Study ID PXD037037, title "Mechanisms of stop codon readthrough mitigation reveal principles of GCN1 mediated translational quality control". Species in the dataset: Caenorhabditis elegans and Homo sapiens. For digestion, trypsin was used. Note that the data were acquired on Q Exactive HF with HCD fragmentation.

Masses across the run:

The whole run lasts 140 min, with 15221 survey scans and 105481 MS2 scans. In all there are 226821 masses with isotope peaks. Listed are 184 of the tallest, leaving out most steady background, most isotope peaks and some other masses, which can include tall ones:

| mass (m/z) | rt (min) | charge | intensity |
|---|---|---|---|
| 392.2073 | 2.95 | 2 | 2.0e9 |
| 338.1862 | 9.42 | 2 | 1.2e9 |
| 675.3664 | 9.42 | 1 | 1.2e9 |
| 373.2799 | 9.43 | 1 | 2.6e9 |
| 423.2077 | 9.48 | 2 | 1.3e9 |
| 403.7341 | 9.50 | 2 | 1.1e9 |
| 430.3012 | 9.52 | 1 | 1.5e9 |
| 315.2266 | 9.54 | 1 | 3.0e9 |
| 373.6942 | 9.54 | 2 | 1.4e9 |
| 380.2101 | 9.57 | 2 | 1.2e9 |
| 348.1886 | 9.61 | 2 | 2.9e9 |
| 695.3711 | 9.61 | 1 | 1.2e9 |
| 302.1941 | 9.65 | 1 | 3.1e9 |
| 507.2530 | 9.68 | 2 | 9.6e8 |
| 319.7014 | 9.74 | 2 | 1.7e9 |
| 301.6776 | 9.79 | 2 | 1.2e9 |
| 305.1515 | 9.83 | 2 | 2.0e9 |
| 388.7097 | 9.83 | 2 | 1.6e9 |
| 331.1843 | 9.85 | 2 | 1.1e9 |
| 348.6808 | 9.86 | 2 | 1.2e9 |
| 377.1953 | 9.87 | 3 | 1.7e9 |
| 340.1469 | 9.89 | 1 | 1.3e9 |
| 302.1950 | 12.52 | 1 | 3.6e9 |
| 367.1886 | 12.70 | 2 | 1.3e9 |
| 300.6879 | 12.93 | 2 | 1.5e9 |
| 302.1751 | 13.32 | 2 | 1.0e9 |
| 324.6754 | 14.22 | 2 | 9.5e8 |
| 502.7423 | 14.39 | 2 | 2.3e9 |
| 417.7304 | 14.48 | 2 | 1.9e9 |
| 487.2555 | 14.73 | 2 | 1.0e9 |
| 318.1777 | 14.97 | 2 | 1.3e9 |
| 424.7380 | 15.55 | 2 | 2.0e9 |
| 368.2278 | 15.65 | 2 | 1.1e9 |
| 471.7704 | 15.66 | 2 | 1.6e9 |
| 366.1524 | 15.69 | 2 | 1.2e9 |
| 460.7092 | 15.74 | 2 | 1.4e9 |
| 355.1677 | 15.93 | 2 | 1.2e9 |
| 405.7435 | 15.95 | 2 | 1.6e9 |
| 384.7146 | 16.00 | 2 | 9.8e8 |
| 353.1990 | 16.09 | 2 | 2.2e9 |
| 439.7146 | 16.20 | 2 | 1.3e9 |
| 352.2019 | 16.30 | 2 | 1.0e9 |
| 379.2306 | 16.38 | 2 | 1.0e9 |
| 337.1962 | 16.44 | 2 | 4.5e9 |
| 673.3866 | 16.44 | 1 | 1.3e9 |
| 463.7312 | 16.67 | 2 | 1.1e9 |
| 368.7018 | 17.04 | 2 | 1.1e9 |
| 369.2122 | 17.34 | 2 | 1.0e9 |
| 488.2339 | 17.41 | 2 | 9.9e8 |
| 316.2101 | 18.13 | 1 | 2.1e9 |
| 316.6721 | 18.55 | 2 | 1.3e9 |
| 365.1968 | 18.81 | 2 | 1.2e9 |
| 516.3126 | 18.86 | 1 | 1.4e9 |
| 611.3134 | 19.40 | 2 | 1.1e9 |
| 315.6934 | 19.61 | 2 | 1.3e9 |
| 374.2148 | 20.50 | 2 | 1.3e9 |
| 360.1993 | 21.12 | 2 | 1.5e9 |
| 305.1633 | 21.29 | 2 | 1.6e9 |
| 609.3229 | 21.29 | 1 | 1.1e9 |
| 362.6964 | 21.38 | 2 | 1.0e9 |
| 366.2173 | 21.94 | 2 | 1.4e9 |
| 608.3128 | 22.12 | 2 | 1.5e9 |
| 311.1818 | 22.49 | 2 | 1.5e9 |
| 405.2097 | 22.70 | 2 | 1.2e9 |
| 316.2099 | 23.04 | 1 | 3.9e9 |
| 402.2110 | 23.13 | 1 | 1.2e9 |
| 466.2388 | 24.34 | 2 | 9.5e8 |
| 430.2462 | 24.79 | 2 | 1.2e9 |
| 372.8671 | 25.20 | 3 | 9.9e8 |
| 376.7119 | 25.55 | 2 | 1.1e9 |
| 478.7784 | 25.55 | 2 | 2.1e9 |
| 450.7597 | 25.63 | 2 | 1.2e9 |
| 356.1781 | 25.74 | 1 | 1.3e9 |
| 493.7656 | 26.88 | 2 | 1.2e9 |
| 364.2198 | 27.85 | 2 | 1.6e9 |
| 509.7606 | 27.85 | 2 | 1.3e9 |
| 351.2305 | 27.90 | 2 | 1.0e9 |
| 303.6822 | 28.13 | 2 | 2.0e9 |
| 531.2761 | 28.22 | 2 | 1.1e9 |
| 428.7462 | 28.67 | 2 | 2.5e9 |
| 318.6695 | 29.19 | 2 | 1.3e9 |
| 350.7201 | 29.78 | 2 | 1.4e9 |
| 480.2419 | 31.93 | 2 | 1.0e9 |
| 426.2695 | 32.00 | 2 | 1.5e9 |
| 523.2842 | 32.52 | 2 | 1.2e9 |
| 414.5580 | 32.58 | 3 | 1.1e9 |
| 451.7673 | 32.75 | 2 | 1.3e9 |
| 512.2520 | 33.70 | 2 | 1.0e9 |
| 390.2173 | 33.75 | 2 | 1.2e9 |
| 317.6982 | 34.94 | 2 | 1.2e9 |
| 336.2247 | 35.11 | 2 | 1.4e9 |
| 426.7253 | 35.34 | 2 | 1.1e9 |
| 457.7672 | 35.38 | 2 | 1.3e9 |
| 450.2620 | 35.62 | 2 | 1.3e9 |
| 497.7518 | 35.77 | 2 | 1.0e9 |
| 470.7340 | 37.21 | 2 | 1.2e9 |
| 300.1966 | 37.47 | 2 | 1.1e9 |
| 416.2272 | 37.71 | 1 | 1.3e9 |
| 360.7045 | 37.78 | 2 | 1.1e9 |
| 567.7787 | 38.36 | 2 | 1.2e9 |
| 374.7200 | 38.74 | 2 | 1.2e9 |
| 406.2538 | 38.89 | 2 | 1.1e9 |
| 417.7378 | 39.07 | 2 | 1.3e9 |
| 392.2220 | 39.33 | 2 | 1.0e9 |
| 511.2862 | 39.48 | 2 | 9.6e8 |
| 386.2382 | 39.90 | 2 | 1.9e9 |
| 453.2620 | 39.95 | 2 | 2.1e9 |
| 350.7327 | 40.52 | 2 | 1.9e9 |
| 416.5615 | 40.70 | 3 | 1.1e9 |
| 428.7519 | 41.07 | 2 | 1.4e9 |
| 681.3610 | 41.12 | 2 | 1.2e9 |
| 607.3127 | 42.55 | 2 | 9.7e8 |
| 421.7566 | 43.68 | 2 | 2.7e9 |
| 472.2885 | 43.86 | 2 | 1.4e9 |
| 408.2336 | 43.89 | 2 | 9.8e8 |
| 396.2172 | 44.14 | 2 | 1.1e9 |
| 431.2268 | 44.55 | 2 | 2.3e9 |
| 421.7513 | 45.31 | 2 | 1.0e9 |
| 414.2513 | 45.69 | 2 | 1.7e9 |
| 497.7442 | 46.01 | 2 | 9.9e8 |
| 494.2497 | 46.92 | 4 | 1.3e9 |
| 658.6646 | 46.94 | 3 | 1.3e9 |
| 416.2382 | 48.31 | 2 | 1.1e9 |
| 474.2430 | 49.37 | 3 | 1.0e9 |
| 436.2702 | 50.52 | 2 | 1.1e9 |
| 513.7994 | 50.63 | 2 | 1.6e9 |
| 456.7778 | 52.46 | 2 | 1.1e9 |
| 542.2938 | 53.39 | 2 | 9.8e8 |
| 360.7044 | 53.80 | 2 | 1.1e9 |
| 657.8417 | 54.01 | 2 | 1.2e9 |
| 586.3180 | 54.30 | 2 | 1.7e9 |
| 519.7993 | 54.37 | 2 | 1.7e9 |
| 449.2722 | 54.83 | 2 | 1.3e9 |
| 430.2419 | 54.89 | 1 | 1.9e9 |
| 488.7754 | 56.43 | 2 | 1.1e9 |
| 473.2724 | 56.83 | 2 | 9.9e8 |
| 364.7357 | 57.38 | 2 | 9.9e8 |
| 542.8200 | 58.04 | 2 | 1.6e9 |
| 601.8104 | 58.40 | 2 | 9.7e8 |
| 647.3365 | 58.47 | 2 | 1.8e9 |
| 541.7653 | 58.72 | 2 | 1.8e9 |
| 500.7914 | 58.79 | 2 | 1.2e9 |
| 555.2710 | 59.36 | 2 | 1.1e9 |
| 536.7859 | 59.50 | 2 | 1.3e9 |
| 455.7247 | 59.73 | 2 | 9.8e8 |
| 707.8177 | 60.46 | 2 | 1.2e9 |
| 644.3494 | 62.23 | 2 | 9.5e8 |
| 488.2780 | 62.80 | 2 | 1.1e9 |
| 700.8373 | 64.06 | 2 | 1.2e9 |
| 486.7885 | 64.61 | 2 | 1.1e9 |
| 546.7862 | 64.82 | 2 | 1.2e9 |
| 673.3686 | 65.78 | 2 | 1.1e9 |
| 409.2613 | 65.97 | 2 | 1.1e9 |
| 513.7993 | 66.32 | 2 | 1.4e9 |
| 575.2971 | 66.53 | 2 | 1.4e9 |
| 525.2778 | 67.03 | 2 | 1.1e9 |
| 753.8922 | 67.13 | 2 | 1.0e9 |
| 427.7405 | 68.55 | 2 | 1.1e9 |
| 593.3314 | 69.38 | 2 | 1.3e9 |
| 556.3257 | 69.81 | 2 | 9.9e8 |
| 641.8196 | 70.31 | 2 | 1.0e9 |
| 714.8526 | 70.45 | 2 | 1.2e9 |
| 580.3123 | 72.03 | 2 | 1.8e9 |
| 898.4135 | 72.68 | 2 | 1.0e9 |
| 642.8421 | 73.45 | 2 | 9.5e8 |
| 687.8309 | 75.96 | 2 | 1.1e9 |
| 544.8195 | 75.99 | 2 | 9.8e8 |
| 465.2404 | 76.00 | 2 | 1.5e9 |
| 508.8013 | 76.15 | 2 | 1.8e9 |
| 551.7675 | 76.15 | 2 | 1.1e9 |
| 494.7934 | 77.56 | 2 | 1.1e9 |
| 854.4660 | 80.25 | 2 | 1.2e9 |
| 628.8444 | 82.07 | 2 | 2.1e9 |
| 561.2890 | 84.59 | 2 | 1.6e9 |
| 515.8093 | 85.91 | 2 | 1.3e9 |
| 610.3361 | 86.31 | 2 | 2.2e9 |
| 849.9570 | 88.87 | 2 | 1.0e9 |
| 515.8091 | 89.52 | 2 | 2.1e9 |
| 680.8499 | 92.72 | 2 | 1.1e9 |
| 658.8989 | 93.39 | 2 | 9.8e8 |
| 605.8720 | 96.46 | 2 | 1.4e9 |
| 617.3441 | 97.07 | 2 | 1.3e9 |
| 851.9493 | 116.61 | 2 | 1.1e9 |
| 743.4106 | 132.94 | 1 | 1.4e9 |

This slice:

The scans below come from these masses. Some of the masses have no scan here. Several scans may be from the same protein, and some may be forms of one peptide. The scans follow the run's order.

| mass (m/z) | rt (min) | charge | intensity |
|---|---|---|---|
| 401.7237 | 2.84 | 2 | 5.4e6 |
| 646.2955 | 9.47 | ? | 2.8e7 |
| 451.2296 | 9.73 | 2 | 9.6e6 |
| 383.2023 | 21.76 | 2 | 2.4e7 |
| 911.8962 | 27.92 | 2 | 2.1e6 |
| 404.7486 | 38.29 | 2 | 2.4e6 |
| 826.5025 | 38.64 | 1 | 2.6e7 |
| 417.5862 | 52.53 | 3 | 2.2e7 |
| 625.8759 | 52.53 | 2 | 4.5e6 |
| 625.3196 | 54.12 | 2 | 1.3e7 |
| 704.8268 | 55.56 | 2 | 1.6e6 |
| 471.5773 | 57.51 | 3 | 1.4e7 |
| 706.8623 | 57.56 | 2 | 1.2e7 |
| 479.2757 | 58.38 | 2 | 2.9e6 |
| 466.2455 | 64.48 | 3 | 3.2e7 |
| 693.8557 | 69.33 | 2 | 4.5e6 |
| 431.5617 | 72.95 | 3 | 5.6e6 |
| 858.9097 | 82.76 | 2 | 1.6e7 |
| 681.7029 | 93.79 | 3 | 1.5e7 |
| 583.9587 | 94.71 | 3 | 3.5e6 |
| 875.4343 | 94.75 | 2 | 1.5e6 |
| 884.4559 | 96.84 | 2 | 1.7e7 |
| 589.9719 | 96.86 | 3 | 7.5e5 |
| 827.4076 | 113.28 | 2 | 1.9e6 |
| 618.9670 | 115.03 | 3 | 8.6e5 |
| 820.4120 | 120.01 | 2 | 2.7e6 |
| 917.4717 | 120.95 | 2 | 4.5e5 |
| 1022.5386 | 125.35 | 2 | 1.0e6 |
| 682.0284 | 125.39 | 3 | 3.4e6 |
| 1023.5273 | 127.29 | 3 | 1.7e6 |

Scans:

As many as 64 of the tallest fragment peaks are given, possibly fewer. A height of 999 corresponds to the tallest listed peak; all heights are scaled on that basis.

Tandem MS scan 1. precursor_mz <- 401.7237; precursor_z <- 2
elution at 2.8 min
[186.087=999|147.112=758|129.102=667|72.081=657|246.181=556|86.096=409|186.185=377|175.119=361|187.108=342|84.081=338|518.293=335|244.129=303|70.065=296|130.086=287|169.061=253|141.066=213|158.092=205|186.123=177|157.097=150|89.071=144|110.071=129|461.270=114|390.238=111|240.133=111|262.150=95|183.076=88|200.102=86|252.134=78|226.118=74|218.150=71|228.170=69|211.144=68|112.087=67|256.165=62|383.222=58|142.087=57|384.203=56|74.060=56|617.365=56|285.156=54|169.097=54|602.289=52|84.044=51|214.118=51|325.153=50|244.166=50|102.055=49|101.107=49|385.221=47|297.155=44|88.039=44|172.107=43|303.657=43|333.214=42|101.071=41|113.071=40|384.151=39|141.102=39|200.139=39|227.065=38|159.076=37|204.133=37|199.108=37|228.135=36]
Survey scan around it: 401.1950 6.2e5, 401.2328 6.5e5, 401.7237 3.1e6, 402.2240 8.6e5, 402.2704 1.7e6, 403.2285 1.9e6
Peak annotations: no assignments
Suggested sequence: no reliable match

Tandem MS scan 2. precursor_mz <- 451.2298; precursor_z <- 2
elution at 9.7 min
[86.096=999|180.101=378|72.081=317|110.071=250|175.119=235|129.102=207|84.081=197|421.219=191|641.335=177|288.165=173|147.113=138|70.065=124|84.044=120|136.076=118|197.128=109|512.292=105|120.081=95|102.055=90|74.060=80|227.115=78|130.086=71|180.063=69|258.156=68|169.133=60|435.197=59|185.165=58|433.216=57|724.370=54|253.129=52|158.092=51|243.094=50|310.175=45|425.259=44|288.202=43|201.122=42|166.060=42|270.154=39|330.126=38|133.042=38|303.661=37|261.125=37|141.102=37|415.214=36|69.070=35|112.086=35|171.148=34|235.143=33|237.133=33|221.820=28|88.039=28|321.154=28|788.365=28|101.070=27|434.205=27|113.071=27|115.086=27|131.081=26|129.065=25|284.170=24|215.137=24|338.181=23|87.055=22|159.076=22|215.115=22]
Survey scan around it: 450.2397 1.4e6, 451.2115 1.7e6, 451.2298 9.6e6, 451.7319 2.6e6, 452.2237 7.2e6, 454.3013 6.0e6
Peak annotations:
mz,ion
175.119,y1+ +R
288.202,y2+ +L
425.259,y3+ +H
512.292,y4+ +S
641.335,y5+ +E
788.365,y6+ +M[+15.9949]
261.125,b2+ +IM[+15.9949]
158.092,y1-NH3+
724.370,y6-CH4SO+
197.128,b2-CH4SO+
338.181,internal SHL
84.044,imm(E-H2O)
86.096,imm(L/I)
102.055,imm(E)
110.071,imm(H)
112.086,imm(R-NH3)
Suggested sequence: IM[+15.9949]ESHLR
Certainty: 99%

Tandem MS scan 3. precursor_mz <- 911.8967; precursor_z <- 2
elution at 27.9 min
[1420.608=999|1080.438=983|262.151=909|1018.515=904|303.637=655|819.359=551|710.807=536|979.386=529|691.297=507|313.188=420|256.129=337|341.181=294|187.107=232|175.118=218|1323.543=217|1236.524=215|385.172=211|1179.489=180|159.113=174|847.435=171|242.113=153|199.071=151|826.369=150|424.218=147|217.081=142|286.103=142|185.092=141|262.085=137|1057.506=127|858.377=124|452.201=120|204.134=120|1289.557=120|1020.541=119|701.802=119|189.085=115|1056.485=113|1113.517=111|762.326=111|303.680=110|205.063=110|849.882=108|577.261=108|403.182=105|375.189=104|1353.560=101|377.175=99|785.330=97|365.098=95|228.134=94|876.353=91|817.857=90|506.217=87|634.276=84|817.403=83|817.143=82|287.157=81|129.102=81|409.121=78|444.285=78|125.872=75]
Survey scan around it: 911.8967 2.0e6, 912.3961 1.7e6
Peak annotations:
mz,ion
175.118,y1+ +R
262.151,y2+ +S
377.175,y3+ +D
506.217,y4+ +E
577.261,y5+ +A
634.276,y6+ +G
691.297,y7+ +G
762.326,y8+ +A
819.359,y9+ +G
979.386,y10+ +C[+57.0215]
1080.438,y11+ +T
1179.489,y12+ +V
1236.524,y13+ +G
1323.543,y14+ +S
1420.608,y15+ +P
710.807,y15++
187.107,b2+ +VS
403.182,b4+ +SE
701.802,y15-H2O++
256.129,b3-H2O+
385.172,b4-H2O+
159.113,a2+
375.189,a4+
185.092,internal PS
189.085,internal SE-CO
199.071,internal SE-H2O
217.081,internal SE
242.113,internal PSG
262.085,internal TC[+57.0215]
341.181,internal PSGV
Suggested sequence: VSSEPSGVTC[+57.0215]GAGGAEDSR
Certainty: 99%

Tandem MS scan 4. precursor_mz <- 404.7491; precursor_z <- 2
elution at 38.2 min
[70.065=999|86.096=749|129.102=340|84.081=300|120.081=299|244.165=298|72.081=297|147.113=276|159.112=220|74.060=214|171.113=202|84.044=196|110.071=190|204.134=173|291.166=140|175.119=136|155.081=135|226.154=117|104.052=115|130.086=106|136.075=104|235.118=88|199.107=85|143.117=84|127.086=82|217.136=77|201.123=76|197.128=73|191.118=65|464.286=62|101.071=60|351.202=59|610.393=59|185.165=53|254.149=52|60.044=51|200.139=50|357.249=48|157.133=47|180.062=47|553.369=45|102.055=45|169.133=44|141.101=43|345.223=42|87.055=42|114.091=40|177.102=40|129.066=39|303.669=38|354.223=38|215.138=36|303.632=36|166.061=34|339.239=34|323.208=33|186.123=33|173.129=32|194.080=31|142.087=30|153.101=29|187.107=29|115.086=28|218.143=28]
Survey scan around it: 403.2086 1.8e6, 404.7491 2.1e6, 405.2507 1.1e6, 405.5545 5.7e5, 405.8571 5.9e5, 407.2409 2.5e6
Peak annotations:
mz,ion
147.113,y1+ +K
244.165,y2+ +P
357.249,y3+ +L
553.369,y5+ +PV
610.393,y6+ +G
354.223,y7++ +P
199.107,b2+ +TP
129.102,y1-H2O+
130.086,y1-NH3+
226.154,y2-H2O+
339.239,y3-H2O+
74.060,a1+
171.113,a2+
127.086,internal PG-CO
155.081,internal PG
169.133,internal PV-CO
197.128,internal PV
254.149,internal GPV
351.202,internal PGPV
464.286,internal PGPVL
70.065,imm(P)
72.081,imm(V)
84.081,imm(K-NH3)
86.096,imm(L/I)
Suggested sequence: TPGPVLPK
Certainty: 99%

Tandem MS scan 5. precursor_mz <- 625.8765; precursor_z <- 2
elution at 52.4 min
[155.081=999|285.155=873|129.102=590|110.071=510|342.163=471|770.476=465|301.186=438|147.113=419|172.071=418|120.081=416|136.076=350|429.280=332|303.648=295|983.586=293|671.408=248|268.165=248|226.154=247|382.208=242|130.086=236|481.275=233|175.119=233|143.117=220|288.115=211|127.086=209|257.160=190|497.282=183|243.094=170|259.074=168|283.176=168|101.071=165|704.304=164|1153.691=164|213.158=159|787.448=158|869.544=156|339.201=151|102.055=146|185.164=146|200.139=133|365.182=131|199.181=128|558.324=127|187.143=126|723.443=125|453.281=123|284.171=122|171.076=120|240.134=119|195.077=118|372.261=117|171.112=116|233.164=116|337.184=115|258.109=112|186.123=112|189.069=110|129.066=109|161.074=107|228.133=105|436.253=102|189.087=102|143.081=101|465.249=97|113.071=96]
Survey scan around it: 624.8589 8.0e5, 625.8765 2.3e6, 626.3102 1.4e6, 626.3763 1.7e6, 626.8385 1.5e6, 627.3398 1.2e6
Peak annotations:
mz,ion
147.113,y1+ +K
372.261,y3+ +PK
429.280,y4+ +G
558.324,y5+ +E
671.408,y6+ +L
770.476,y7+ +V
869.544,y8+ +V
983.586,y9+ +N
1153.691,y11+ +GL
155.081,b2+ +PG
268.165,b3+ +L
382.208,b4+ +N
481.275,b5+ +V
129.102,y1-H2O+
130.086,y1-NH3+
365.182,b4-NH3+
127.086,a2+
453.281,a5+
283.176,internal GPK
285.155,internal GLN
102.055,imm(E)
Suggested sequence: PGLNVVLEGPKK
Certainty: 99%

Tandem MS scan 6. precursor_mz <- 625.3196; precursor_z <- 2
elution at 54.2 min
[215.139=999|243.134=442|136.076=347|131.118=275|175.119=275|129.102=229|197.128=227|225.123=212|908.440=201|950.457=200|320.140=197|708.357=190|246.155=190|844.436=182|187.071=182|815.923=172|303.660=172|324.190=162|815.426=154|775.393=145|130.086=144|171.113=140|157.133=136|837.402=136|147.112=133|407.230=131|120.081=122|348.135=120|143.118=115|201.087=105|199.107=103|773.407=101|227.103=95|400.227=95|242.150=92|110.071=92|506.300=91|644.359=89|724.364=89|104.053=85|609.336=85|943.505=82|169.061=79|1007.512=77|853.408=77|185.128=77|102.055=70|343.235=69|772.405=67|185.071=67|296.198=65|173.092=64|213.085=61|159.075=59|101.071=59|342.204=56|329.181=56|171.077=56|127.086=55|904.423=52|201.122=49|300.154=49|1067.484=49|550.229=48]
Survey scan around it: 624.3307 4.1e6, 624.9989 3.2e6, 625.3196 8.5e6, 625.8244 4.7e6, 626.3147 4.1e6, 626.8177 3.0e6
Peak annotations:
mz,ion
147.112,y1+ +K
407.230,y3+ +M[+15.9949]L
506.300,y4+ +V
708.357,y6+ +SD
837.402,y7+ +E
908.440,y8+ +A
1007.512,y9+ +V
243.134,b2+ +EI
342.204,b3+ +V
129.102,y1-H2O+
130.086,y1-NH3+
343.235,y3-CH4SO+
644.359,y6-CH4SO+
773.407,y7-CH4SO+
844.436,y8-CH4SO+
943.505,y9-CH4SO+
225.123,b2-H2O+
324.190,b3-H2O+
102.055,a1+
215.139,a2+
300.154,internal VAE
104.053,imm(M)
Suggested sequence: EIVAESDVM[+15.9949]LK
Certainty: 99%

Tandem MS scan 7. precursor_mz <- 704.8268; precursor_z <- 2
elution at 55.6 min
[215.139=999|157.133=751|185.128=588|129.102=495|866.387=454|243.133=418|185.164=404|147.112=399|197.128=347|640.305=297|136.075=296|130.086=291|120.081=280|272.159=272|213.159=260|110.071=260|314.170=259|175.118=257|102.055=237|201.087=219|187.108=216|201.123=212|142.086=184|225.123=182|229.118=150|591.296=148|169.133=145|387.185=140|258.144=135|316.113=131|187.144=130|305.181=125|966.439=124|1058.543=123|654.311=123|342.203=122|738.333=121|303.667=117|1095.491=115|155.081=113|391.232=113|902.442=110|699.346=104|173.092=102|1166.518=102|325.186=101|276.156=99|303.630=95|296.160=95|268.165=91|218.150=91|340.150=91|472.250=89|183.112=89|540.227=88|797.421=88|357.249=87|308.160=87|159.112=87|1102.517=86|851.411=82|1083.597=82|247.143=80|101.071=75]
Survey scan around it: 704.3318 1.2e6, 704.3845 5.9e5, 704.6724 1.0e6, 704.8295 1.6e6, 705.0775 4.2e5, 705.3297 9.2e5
Peak annotations:
mz,ion
147.112,y1+ +K
276.156,y2+ +E
591.296,y5+ +SVE
738.333,y6+ +M[+15.9949]
851.411,y7+ +I
966.439,y8+ +D
1095.491,y9+ +E
1166.518,y10+ +A
640.305,y11++ +L
243.133,b2+ +EL
314.170,b3+ +A
129.102,y1-H2O+
130.086,y1-NH3+
258.144,y2-H2O+
387.185,y3-H2O+
902.442,y8-CH4SO+
1102.517,y10-CH4SO+
225.123,b2-H2O+
296.160,b3-H2O+
540.227,b5-H2O+
102.055,a1+
215.139,a2+
316.113,internal AED
Suggested sequence: ELAEDIM[+15.9949]SVEEK
Certainty: 99%

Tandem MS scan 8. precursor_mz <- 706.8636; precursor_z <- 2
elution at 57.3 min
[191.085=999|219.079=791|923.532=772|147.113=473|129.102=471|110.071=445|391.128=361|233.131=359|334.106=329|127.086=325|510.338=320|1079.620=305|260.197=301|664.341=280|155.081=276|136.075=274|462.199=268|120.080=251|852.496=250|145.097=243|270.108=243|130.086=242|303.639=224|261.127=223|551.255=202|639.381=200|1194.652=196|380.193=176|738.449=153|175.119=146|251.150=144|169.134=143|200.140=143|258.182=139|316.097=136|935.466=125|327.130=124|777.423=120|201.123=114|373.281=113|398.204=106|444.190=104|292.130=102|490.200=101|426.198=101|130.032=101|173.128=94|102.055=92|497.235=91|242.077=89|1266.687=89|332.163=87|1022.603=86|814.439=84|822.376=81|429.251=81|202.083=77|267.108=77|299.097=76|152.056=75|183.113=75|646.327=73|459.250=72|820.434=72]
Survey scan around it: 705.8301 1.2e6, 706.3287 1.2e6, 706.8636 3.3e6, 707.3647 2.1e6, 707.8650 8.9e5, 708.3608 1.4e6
Peak annotations:
mz,ion
147.113,y1+ +K
260.197,y2+ +L
373.281,y3+ +I
510.338,y4+ +H
639.381,y5+ +E
738.449,y6+ +V
852.496,y7+ +N
923.532,y8+ +A
1022.603,y9+ +V
1079.620,y10+ +G
1194.652,y11+ +D
219.079,b2+ +M[+15.9949]A
334.106,b3+ +D
391.128,b4+ +G
490.200,b5+ +V
129.102,y1-H2O+
130.086,y1-NH3+
155.081,b2-CH4SO+
270.108,b3-CH4SO+
316.097,b3-H2O+
327.130,b4-CH4SO+
426.198,b5-CH4SO+
497.235,b6-CH4SO+
191.085,a2+
462.199,a5+
251.150,internal HI
267.108,internal EH
380.193,internal EHI
102.055,imm(E)
110.071,imm(H)
Suggested sequence: M[+15.9949]ADGVANVEHILK
Certainty: 99%

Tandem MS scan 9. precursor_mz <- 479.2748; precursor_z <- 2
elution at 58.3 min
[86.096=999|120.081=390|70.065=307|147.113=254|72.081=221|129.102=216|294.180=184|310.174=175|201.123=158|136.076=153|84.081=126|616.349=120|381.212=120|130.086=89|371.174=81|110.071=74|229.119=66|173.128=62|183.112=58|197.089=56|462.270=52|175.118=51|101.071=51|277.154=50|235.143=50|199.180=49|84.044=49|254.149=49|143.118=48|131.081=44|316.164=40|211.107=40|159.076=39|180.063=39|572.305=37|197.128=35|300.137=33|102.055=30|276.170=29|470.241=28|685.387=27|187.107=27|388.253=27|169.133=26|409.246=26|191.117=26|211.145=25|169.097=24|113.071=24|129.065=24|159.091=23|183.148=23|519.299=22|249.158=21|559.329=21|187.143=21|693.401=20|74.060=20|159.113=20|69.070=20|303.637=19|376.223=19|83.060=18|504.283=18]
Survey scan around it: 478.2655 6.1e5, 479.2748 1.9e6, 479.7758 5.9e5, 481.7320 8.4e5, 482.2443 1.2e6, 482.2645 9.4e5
Peak annotations:
mz,ion
147.113,y1+ +K
388.253,y4+ +AAV
519.299,y5+ +M
616.349,y6+ +P
229.119,b2+ +EV
129.102,y1-H2O+
130.086,y1-NH3+
211.107,b2-H2O+
102.055,a1+
201.123,a2+
183.148,internal IP-CO
211.145,internal IP
300.137,internal PMA
371.174,internal PMAA
470.241,internal PMAAV
70.065,imm(P)
72.081,imm(V)
84.044,imm(E-H2O)
84.081,imm(K-NH3)
86.096,imm(L/I)
Suggested sequence: EVIPMAAVK
Certainty: 80%

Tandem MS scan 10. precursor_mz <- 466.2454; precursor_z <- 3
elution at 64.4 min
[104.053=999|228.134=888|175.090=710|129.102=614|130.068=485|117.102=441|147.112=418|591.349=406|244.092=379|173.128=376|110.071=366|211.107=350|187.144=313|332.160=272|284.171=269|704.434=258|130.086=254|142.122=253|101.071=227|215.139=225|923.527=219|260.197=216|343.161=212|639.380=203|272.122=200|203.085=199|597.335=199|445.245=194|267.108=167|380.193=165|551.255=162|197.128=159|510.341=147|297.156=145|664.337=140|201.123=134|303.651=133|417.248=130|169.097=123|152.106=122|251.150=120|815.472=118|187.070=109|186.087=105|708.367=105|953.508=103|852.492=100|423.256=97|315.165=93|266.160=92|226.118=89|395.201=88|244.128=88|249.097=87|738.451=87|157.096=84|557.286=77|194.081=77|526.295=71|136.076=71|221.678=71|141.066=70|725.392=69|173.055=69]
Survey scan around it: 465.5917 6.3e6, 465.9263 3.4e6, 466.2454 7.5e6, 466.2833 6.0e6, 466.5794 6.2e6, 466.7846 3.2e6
Relative to scan 8, this peptide measures about 16.00 Da lighter. Recurring here: that scan's y1+, y2+, y4+, y5+, y6+, y7+ and y8+. Shifted by that mass: scan 8's b2+ to 203.085.
Peak annotations:
mz,ion
147.112,y1+ +K
260.197,y2+ +L
187.144,y3++ +I
510.341,y4+ +H
639.380,y5+ +E
738.451,y6+ +V
852.492,y7+ +N
923.527,y8+ +A
203.085,b2+ +MA
129.102,y1-H2O+
130.086,y1-NH3+
175.090,a2+
228.134,internal GVA
244.092,internal ADG
272.122,internal DGV
343.161,internal NVE
380.193,internal EHI
104.053,imm(M)
110.071,imm(H)
Suggested sequence: MADGVANVEHILK
Certainty: 99%

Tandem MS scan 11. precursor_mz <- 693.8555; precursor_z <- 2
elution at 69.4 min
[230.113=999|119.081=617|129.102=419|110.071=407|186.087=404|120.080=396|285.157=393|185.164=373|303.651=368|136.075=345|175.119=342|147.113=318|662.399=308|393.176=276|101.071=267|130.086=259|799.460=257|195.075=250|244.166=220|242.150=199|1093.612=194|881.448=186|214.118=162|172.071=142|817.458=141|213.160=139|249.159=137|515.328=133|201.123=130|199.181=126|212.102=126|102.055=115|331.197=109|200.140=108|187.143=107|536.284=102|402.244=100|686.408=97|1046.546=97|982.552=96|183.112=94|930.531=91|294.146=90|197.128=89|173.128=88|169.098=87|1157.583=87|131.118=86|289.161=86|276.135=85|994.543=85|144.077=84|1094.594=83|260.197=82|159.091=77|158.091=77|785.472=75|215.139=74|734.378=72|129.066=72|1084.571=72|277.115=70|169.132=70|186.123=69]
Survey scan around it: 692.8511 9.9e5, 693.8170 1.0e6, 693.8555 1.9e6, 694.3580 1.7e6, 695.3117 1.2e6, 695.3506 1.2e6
Peak annotations:
mz,ion
147.113,y1+ +K
260.197,y2+ +L
734.378,y6+
881.448,y7+ +F
994.543,y8+ +I
1157.583,y9+ +Y
230.113,b2+ +TQ
393.176,b3+ +Y
129.102,y1-H2O+
130.086,y1-NH3+
817.458,y7-CH4SO+
212.102,b2-H2O+
101.071,imm(Q)
120.080,imm(F)
136.075,imm(Y)
Suggested sequence: TQYIFNNM[+15.9949]VLK
Certainty: 99%

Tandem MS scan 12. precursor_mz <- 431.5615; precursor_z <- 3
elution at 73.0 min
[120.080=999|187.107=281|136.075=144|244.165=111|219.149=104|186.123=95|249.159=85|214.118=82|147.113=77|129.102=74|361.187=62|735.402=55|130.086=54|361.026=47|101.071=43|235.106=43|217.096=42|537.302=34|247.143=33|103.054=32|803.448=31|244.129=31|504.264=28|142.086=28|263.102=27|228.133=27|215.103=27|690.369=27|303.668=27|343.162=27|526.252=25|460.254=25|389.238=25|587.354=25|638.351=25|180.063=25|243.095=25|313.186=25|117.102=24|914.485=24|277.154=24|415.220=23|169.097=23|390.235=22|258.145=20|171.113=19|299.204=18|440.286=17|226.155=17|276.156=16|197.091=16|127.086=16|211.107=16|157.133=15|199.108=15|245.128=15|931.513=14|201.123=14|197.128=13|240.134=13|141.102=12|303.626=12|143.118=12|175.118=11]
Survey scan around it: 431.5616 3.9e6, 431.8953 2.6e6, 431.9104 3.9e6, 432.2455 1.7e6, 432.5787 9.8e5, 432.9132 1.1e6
Peak annotations:
mz,ion
147.113,y1+ +K
276.156,y2+ +E
526.252,y4+ +YS
199.108,b2+ +TP
277.154,b5++ +EKP
129.102,y1-H2O+
130.086,y1-NH3+
258.145,y2-H2O+
171.113,a2+
136.075,imm(Y)
Suggested sequence: TPEKPTLYSEK
Certainty: 75%

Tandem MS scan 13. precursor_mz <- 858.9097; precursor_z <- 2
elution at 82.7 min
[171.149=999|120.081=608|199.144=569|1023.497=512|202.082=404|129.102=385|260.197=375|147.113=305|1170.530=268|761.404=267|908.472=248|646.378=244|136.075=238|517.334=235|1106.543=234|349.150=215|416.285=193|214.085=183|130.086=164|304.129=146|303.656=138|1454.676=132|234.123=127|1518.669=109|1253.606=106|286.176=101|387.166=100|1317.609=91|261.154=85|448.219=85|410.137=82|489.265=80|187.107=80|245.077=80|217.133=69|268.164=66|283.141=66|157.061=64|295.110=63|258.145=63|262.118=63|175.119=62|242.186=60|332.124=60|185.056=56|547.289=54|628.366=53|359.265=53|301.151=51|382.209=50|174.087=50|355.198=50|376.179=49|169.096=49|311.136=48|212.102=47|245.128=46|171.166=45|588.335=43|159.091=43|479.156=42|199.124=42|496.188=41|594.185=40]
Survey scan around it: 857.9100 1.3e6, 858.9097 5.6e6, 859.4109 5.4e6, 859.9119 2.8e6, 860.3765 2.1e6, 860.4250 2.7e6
Peak annotations:
mz,ion
147.113,y1+ +K
260.197,y2+ +L
359.265,y3+ +V
416.285,y4+ +G
517.334,y5+ +T
646.378,y6+ +E
761.404,y7+ +D
908.472,y8+ +F
1023.497,y9+ +D
1170.530,y10+ +M[+15.9949]
1317.609,y11+ +F
1518.669,y13+ +SN
199.144,b2+ +VV
286.176,b3+ +S
547.289,b5+ +NF
129.102,y1-H2O+
130.086,y1-NH3+
242.186,y2-H2O+
628.366,y6-H2O+
1106.543,y10-CH4SO+
1253.606,y11-CH4SO+
1454.676,y13-CH4SO+
268.164,b3-H2O+
382.209,b4-H2O+
171.149,a2+
169.096,internal VS-H2O
174.087,internal SN-CO
187.107,internal VS
202.082,internal SN
234.123,internal NF-CO
245.077,internal DE
258.145,internal TGV
262.118,internal NF
283.141,internal VSN-H2O
295.110,internal FM[+15.9949]
301.151,internal VSN
349.150,internal SNF
410.137,internal FM[+15.9949]D
448.219,internal VSNF
496.188,internal SNFM[+15.9949]
120.081,imm(F)
Suggested sequence: VVSNFM[+15.9949]DFDETGVLK
Certainty: 99%

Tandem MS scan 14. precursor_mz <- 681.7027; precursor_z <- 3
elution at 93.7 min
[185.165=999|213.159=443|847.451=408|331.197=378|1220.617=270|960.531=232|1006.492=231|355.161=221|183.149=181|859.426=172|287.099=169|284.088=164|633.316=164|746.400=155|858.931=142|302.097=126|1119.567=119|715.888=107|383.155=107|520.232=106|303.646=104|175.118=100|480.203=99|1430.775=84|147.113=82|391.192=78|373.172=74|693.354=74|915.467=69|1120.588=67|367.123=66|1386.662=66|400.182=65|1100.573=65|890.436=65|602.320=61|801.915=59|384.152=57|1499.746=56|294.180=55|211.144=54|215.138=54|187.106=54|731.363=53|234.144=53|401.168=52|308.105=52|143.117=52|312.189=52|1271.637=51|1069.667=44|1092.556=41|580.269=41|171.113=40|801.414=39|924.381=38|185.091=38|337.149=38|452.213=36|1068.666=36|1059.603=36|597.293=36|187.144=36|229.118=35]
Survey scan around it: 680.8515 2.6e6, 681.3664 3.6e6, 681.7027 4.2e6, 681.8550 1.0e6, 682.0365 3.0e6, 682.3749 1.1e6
Peak annotations: no assignments
Suggested sequence: no reliable match
Part of the spectrum fits: EGDVLTLLESER, 2+, precursor 680.85. Ions: y1+ 175.118, b3+ 302.097, y3+ 391.192, b4+ 401.168, y4+ 520.232, y5+ 633.316, y6+ 746.400, y7+ 847.451, y8+ 960.531, y9+ 1059.603

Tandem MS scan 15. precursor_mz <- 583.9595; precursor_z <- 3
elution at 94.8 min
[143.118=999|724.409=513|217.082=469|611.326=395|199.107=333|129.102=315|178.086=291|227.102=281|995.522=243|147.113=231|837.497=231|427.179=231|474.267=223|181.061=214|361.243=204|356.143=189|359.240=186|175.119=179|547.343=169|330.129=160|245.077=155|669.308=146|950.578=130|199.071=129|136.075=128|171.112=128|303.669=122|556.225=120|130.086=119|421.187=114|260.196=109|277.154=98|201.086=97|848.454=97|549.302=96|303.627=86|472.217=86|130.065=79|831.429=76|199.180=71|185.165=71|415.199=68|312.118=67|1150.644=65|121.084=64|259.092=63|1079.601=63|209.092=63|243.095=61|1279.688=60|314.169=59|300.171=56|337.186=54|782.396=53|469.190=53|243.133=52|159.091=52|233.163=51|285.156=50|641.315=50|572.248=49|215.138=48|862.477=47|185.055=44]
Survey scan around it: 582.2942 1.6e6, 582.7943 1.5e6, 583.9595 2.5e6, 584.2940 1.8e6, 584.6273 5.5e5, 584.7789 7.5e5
Peak annotations:
mz,ion
175.119,y1+ +R
359.240,y3+ +AL
474.267,y4+ +D
611.326,y5+ +H
724.409,y6+ +L
837.497,y7+ +I
950.578,y8+ +L
1279.688,y11+ +EAE
245.077,b2+ +DE
217.082,a2+
312.118,internal EEA-H2O
314.169,internal AEL
330.129,internal EEA
356.143,internal EPE
427.179,internal PEEA
556.225,internal PEEAE
669.308,internal PEEAEL
Suggested sequence: DEPEEAELILHDALR
Certainty: 99%

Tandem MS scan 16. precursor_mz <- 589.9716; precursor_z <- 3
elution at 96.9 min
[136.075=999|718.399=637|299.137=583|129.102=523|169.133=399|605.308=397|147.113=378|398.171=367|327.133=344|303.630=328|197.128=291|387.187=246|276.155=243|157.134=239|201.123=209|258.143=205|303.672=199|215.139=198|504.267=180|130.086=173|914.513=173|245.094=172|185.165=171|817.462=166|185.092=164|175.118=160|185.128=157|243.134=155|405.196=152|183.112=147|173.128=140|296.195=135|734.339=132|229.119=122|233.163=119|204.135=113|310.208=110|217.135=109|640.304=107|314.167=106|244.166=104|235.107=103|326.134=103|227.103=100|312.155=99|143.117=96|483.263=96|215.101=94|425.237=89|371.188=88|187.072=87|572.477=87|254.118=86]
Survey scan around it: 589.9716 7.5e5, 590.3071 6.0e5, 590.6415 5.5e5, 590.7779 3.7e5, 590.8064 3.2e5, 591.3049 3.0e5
Peak annotations:
mz,ion
147.113,y1+ +K
276.155,y2+ +E
405.196,y3+ +E
504.267,y4+ +V
605.308,y5+ +T
718.399,y6+ +L
817.462,y7+ +V
914.513,y8+ +P
327.133,b2+ +YY
398.171,b3+ +A
640.304,b5+ +IE
129.102,y1-H2O+
130.086,y1-NH3+
258.143,y2-H2O+
387.187,y3-H2O+
299.137,a2+
157.134,internal AI-CO
169.133,internal PV-CO
173.128,internal TV-CO
183.112,internal TV-H2O
185.128,internal AI
197.128,internal PV
201.123,internal TV
215.101,internal VD
215.139,internal LT
229.119,internal EV
235.107,internal YA
243.134,internal IE
312.155,internal VDP
425.237,internal DPVL
136.075,imm(Y)
Suggested sequence: YYAIEVDPVLTVEEK
Certainty: 99%

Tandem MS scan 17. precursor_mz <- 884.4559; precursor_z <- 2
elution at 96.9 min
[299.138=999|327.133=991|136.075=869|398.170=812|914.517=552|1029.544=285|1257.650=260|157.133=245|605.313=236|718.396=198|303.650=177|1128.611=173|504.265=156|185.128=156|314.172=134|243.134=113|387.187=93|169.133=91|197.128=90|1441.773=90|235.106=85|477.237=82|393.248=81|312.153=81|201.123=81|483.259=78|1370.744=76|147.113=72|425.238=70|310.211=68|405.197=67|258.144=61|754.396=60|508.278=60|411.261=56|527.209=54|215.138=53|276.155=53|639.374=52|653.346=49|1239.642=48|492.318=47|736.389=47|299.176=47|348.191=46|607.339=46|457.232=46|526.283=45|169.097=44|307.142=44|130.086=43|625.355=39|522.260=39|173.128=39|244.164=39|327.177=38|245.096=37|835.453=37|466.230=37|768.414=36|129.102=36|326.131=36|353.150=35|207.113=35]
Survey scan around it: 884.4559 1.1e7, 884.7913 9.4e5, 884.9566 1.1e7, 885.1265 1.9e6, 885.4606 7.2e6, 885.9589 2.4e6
The same neutral mass as scan 16, in a different charge state and at about the same time. Recurring here: scan 16's b3+, y1+, y2+, y3+, y4+, y5+, y6+ and y8+.
Peak annotations:
mz,ion
147.113,y1+ +K
276.155,y2+ +E
405.197,y3+ +E
504.265,y4+ +V
605.313,y5+ +T
718.396,y6+ +L
914.517,y8+ +PV
1029.544,y9+ +D
1128.611,y10+ +V
1257.650,y11+ +E
1370.744,y12+ +I
1441.773,y13+ +A
327.133,b2+ +YY
398.170,b3+ +A
129.102,y1-H2O+
130.086,y1-NH3+
258.144,y2-H2O+
387.187,y3-H2O+
1239.642,y11-H2O+
299.138,a2+
157.133,internal AI-CO
169.133,internal PV-CO
173.128,internal TV-CO
185.128,internal AI
197.128,internal PV
201.123,internal TV
207.113,internal YA-CO
215.138,internal LT
235.106,internal YA
243.134,internal IE
310.211,internal PVL
312.153,internal VDP
314.172,internal AIE
348.191,internal YAI
411.261,internal PVLT
425.238,internal DPVL
639.374,internal PVLTVE
136.075,imm(Y)
Suggested sequence: YYAIEVDPVLTVEEK
Certainty: 99%

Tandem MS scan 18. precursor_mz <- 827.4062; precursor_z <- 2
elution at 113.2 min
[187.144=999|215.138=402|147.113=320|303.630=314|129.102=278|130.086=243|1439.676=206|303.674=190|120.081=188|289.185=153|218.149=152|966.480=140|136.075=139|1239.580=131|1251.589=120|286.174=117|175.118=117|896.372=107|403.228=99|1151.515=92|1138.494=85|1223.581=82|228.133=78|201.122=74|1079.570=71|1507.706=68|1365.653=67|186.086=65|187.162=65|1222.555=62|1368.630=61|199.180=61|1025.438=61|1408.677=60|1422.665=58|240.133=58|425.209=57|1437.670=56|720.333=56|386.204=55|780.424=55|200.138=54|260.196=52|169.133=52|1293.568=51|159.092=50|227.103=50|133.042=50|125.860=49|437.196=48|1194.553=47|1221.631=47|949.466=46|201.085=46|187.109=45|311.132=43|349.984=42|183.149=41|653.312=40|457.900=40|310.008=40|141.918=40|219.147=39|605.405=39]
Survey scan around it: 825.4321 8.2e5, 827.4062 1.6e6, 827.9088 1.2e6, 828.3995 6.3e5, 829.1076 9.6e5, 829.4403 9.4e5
Peak annotations:
mz,ion
147.113,y1+ +K
218.149,y2+ +A
289.185,y3+ +A
403.228,y4+ +N
780.424,y7+ +E[+21.9819]LI
966.480,y9+ +AD
1079.570,y10+ +L
1239.580,y11+ +C[+57.0215]
1368.630,y12+ +E
1439.676,y13+ +A
720.333,y13++
215.138,b2+ +TI
286.174,b3+ +A
1025.438,b9+
1138.494,b10+ +L
1251.589,b11+ +I
1365.653,b12+ +N
1507.706,b14+ +AA
129.102,y1-H2O+
130.086,y1-NH3+
200.138,y2-H2O+
201.122,y2-NH3+
386.204,y4-NH3+
949.466,y9-NH3+
1222.555,y11-NH3+
1422.665,y13-NH3+
187.144,a2+
186.086,internal NA
201.085,internal AE
228.133,internal IN
133.042,imm(C(cam))
Suggested sequence: TIAEC[+57.0215]LADELINAAK plus a sodium ion in place of a proton (+21.982 Da), site not determined
Certainty: 90%

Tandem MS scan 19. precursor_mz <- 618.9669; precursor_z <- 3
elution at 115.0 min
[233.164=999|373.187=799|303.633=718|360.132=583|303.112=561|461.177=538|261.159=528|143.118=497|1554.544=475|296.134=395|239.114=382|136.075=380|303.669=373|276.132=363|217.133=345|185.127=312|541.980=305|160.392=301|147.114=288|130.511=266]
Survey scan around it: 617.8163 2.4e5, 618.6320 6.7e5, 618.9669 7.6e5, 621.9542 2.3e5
Peak annotations: no assignments
Suggested sequence: none found

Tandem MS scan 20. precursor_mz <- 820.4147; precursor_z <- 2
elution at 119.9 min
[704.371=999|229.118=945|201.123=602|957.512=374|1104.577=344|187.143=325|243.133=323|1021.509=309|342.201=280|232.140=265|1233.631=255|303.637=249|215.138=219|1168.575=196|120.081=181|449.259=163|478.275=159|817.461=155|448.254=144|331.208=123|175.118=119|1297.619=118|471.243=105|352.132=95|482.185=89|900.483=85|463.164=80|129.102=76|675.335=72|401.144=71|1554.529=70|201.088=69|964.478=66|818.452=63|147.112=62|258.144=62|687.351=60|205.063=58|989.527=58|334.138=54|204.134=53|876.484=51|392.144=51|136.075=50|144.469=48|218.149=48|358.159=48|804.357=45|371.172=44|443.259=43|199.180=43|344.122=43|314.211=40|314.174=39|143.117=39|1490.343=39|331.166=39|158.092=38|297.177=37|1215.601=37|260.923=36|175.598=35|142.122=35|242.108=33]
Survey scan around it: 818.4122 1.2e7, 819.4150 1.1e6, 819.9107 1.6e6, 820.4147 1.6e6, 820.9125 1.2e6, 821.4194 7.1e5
Peak annotations: no assignments
Suggested sequence: unassigned

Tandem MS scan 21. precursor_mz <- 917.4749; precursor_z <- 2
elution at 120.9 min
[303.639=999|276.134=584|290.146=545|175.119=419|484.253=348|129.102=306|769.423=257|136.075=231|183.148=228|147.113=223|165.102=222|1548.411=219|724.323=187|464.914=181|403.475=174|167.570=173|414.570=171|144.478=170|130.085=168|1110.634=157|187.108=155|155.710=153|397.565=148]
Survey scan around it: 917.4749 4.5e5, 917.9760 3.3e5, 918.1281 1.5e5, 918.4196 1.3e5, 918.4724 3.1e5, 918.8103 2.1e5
Peak annotations:
mz,ion
175.119,y1+ +R
290.146,y2+ +N[+0.9840]
484.253,y4+ +PP
769.423,y7+ +AIT
276.134,b2+ +FQ
724.323,b6+
136.075,imm(Y)
Suggested sequence: FQIGDYLDIAITPPN[+0.9840]R
Certainty: 85%

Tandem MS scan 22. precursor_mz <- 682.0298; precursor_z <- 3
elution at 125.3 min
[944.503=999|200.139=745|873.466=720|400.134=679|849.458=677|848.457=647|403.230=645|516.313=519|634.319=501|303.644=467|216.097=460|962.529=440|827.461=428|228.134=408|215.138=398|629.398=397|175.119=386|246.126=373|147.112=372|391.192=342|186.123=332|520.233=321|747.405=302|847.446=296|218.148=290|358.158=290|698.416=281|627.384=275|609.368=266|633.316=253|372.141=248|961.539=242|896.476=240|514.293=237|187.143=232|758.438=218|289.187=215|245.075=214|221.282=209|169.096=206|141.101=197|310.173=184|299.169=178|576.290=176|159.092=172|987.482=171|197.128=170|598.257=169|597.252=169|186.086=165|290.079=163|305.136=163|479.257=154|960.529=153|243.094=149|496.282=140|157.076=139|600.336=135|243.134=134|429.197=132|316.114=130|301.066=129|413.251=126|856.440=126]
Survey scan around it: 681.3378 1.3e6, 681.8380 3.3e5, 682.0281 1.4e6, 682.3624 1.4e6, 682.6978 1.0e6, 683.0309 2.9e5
Compared with scan 18, the neutral mass is about 390.27 Da heavier. Shared peaks include that scan's y1+, y2+, y3+ and y4+.
Peak annotations:
mz,ion
147.112,y1+ +K
218.148,y2+ +A
289.187,y3+ +A
403.230,y4+ +N
516.313,y5+ +I
629.398,y6+ +L
758.438,y7+ +E
873.466,y8+ +D
944.503,y9+ +A
228.134,b2+ +NI
413.251,b3+ +K[+57.0215]
514.293,b4+ +T
627.384,b5+ +I
698.416,b6+ +A
827.461,b7+ +E
987.482,b8+ +C[+57.0215]
856.440,y8-NH3+
496.282,b4-H2O+
609.368,b5-H2O+
200.139,a2+
299.169,internal INA
316.114,internal ADE
358.158,internal DEL
429.197,internal LADE
Suggested sequence: NIK[+57.0215]TIAEC[+57.0215]LADELINAAK
Certainty: 85%

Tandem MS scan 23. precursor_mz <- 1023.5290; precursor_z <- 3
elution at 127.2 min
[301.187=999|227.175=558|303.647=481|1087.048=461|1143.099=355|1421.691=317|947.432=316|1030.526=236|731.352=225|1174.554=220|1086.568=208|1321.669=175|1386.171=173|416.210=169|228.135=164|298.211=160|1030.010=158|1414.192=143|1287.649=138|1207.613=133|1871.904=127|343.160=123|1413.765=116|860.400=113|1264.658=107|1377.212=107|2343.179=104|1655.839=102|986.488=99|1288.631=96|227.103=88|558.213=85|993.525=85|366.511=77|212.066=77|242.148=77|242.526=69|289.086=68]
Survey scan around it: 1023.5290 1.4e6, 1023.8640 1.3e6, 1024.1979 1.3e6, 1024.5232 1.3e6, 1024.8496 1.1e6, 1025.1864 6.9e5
Peak annotations:
mz,ion
301.187,y3+ +GPK
416.210,y4+ +D
731.352,y7+ +SVE
860.400,y8+ +E
947.432,y9+ +S
1174.554,y11+ +NL
1287.649,y12+ +I
986.488,y18++
1030.010,y19++ +S
1086.568,y20++ +I
1143.099,y21++ +I
1207.613,y22++ +E
1264.658,y23++ +N
1321.669,y24++ +N
1386.171,y25++ +E
1421.691,y26++ +A
227.175,b2+ +LL
298.211,b3+ +A
993.525,b9-NH3+
228.135,internal NI
Suggested sequence: LLAENNEIISNIRDSVINLSESVEDGPK
Certainty: 99%

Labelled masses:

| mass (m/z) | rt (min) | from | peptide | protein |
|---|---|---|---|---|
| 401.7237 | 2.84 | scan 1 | unknown | - |
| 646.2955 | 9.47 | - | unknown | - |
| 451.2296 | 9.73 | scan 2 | IM[+15.9949]ESHLR | MAN2A1 |
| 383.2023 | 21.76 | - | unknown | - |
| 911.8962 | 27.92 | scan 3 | VSSEPSGVTC[+57.0215]GAGGAEDSR | TXNDC15 |
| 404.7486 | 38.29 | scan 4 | TPGPVLPK | ADARB1 |
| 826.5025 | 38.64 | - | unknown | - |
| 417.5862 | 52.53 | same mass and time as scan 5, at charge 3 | PGLNVVLEGPKK | EBNA1BP2 |
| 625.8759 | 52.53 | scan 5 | PGLNVVLEGPKK | EBNA1BP2 |
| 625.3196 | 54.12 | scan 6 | EIVAESDVM[+15.9949]LK | NT5C3A |
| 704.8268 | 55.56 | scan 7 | ELAEDIM[+15.9949]SVEEK | TTC19 |
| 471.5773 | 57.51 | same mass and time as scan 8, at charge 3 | M[+15.9949]ADGVANVEHILK | NT5C3A |
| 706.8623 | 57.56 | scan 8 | M[+15.9949]ADGVANVEHILK | NT5C3A |
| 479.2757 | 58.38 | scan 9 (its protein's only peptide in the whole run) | EVIPMAAVK (uncertain) | BCL2L1, if the peptide is right (rests on one peptide) |
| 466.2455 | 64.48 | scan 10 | MADGVANVEHILK | NT5C3A |
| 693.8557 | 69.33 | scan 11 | TQYIFNNM[+15.9949]VLK | MAN2A1 |
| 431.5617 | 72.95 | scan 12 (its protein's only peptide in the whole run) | TPEKPTLYSEK (uncertain) | MUCL3, if the peptide is right (rests on one peptide) |
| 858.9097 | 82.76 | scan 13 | VVSNFM[+15.9949]DFDETGVLK | NT5C3A |
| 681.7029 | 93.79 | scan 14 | unknown | - |
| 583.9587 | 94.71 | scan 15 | DEPEEAELILHDALR | TTC19 |
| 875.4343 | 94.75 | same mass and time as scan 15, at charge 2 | DEPEEAELILHDALR | TTC19 |
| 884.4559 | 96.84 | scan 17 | YYAIEVDPVLTVEEK | NT5C3A |
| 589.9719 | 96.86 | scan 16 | YYAIEVDPVLTVEEK | NT5C3A |
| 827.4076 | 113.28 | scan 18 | TIAEC[+57.0215]LADELINAAK + a sodium ion in place of a proton (+21.982 Da) (site open) | RPS5 (or a close relative) |
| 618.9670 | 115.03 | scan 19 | unknown | - |
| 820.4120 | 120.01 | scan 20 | unknown | - |
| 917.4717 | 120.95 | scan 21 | FQIGDYLDIAITPPN[+0.9840]R | SAP18 |
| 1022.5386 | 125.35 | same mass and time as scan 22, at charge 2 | NIK[+57.0215]TIAEC[+57.0215]LADELINAAK | RPS5 |
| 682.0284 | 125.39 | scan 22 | NIK[+57.0215]TIAEC[+57.0215]LADELINAAK | RPS5 |
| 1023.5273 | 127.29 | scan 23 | LLAENNEIISNIRDSVINLSESVEDGPK | MAN2A1 |

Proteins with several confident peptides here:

- Scans 2, 11 and 23: 3 peptides of Alpha-mannosidase 2 (MAN2A1, Q16706, Homo sapiens). These scans cover residues 61-88, 192-202 and 520-526 of its 1144 residues.
- Scans 6, 8, 10, 13, 16 and 17: 4 peptides of Cytosolic 5'-nucleotidase 3A (NT5C3A, Q9H0P0, Homo sapiens). These scans cover residues 131-145, 172-182, 226-240 and 284-296 of its 336 residues.
- Scans 7 and 15: 2 peptides of Tetratricopeptide repeat protein 19, mitochondrial (TTC19, Q6DKK2, Homo sapiens). These scans cover residues 110-124 and 218-229 of its 380 residues.
- Scans 18 and 22: 2 peptides of Small ribosomal subunit protein uS7 (RPS5, P46782, Homo sapiens). These scans cover residues 165-182 of its 204 residues. 1 of the peptides could also come from a close relative.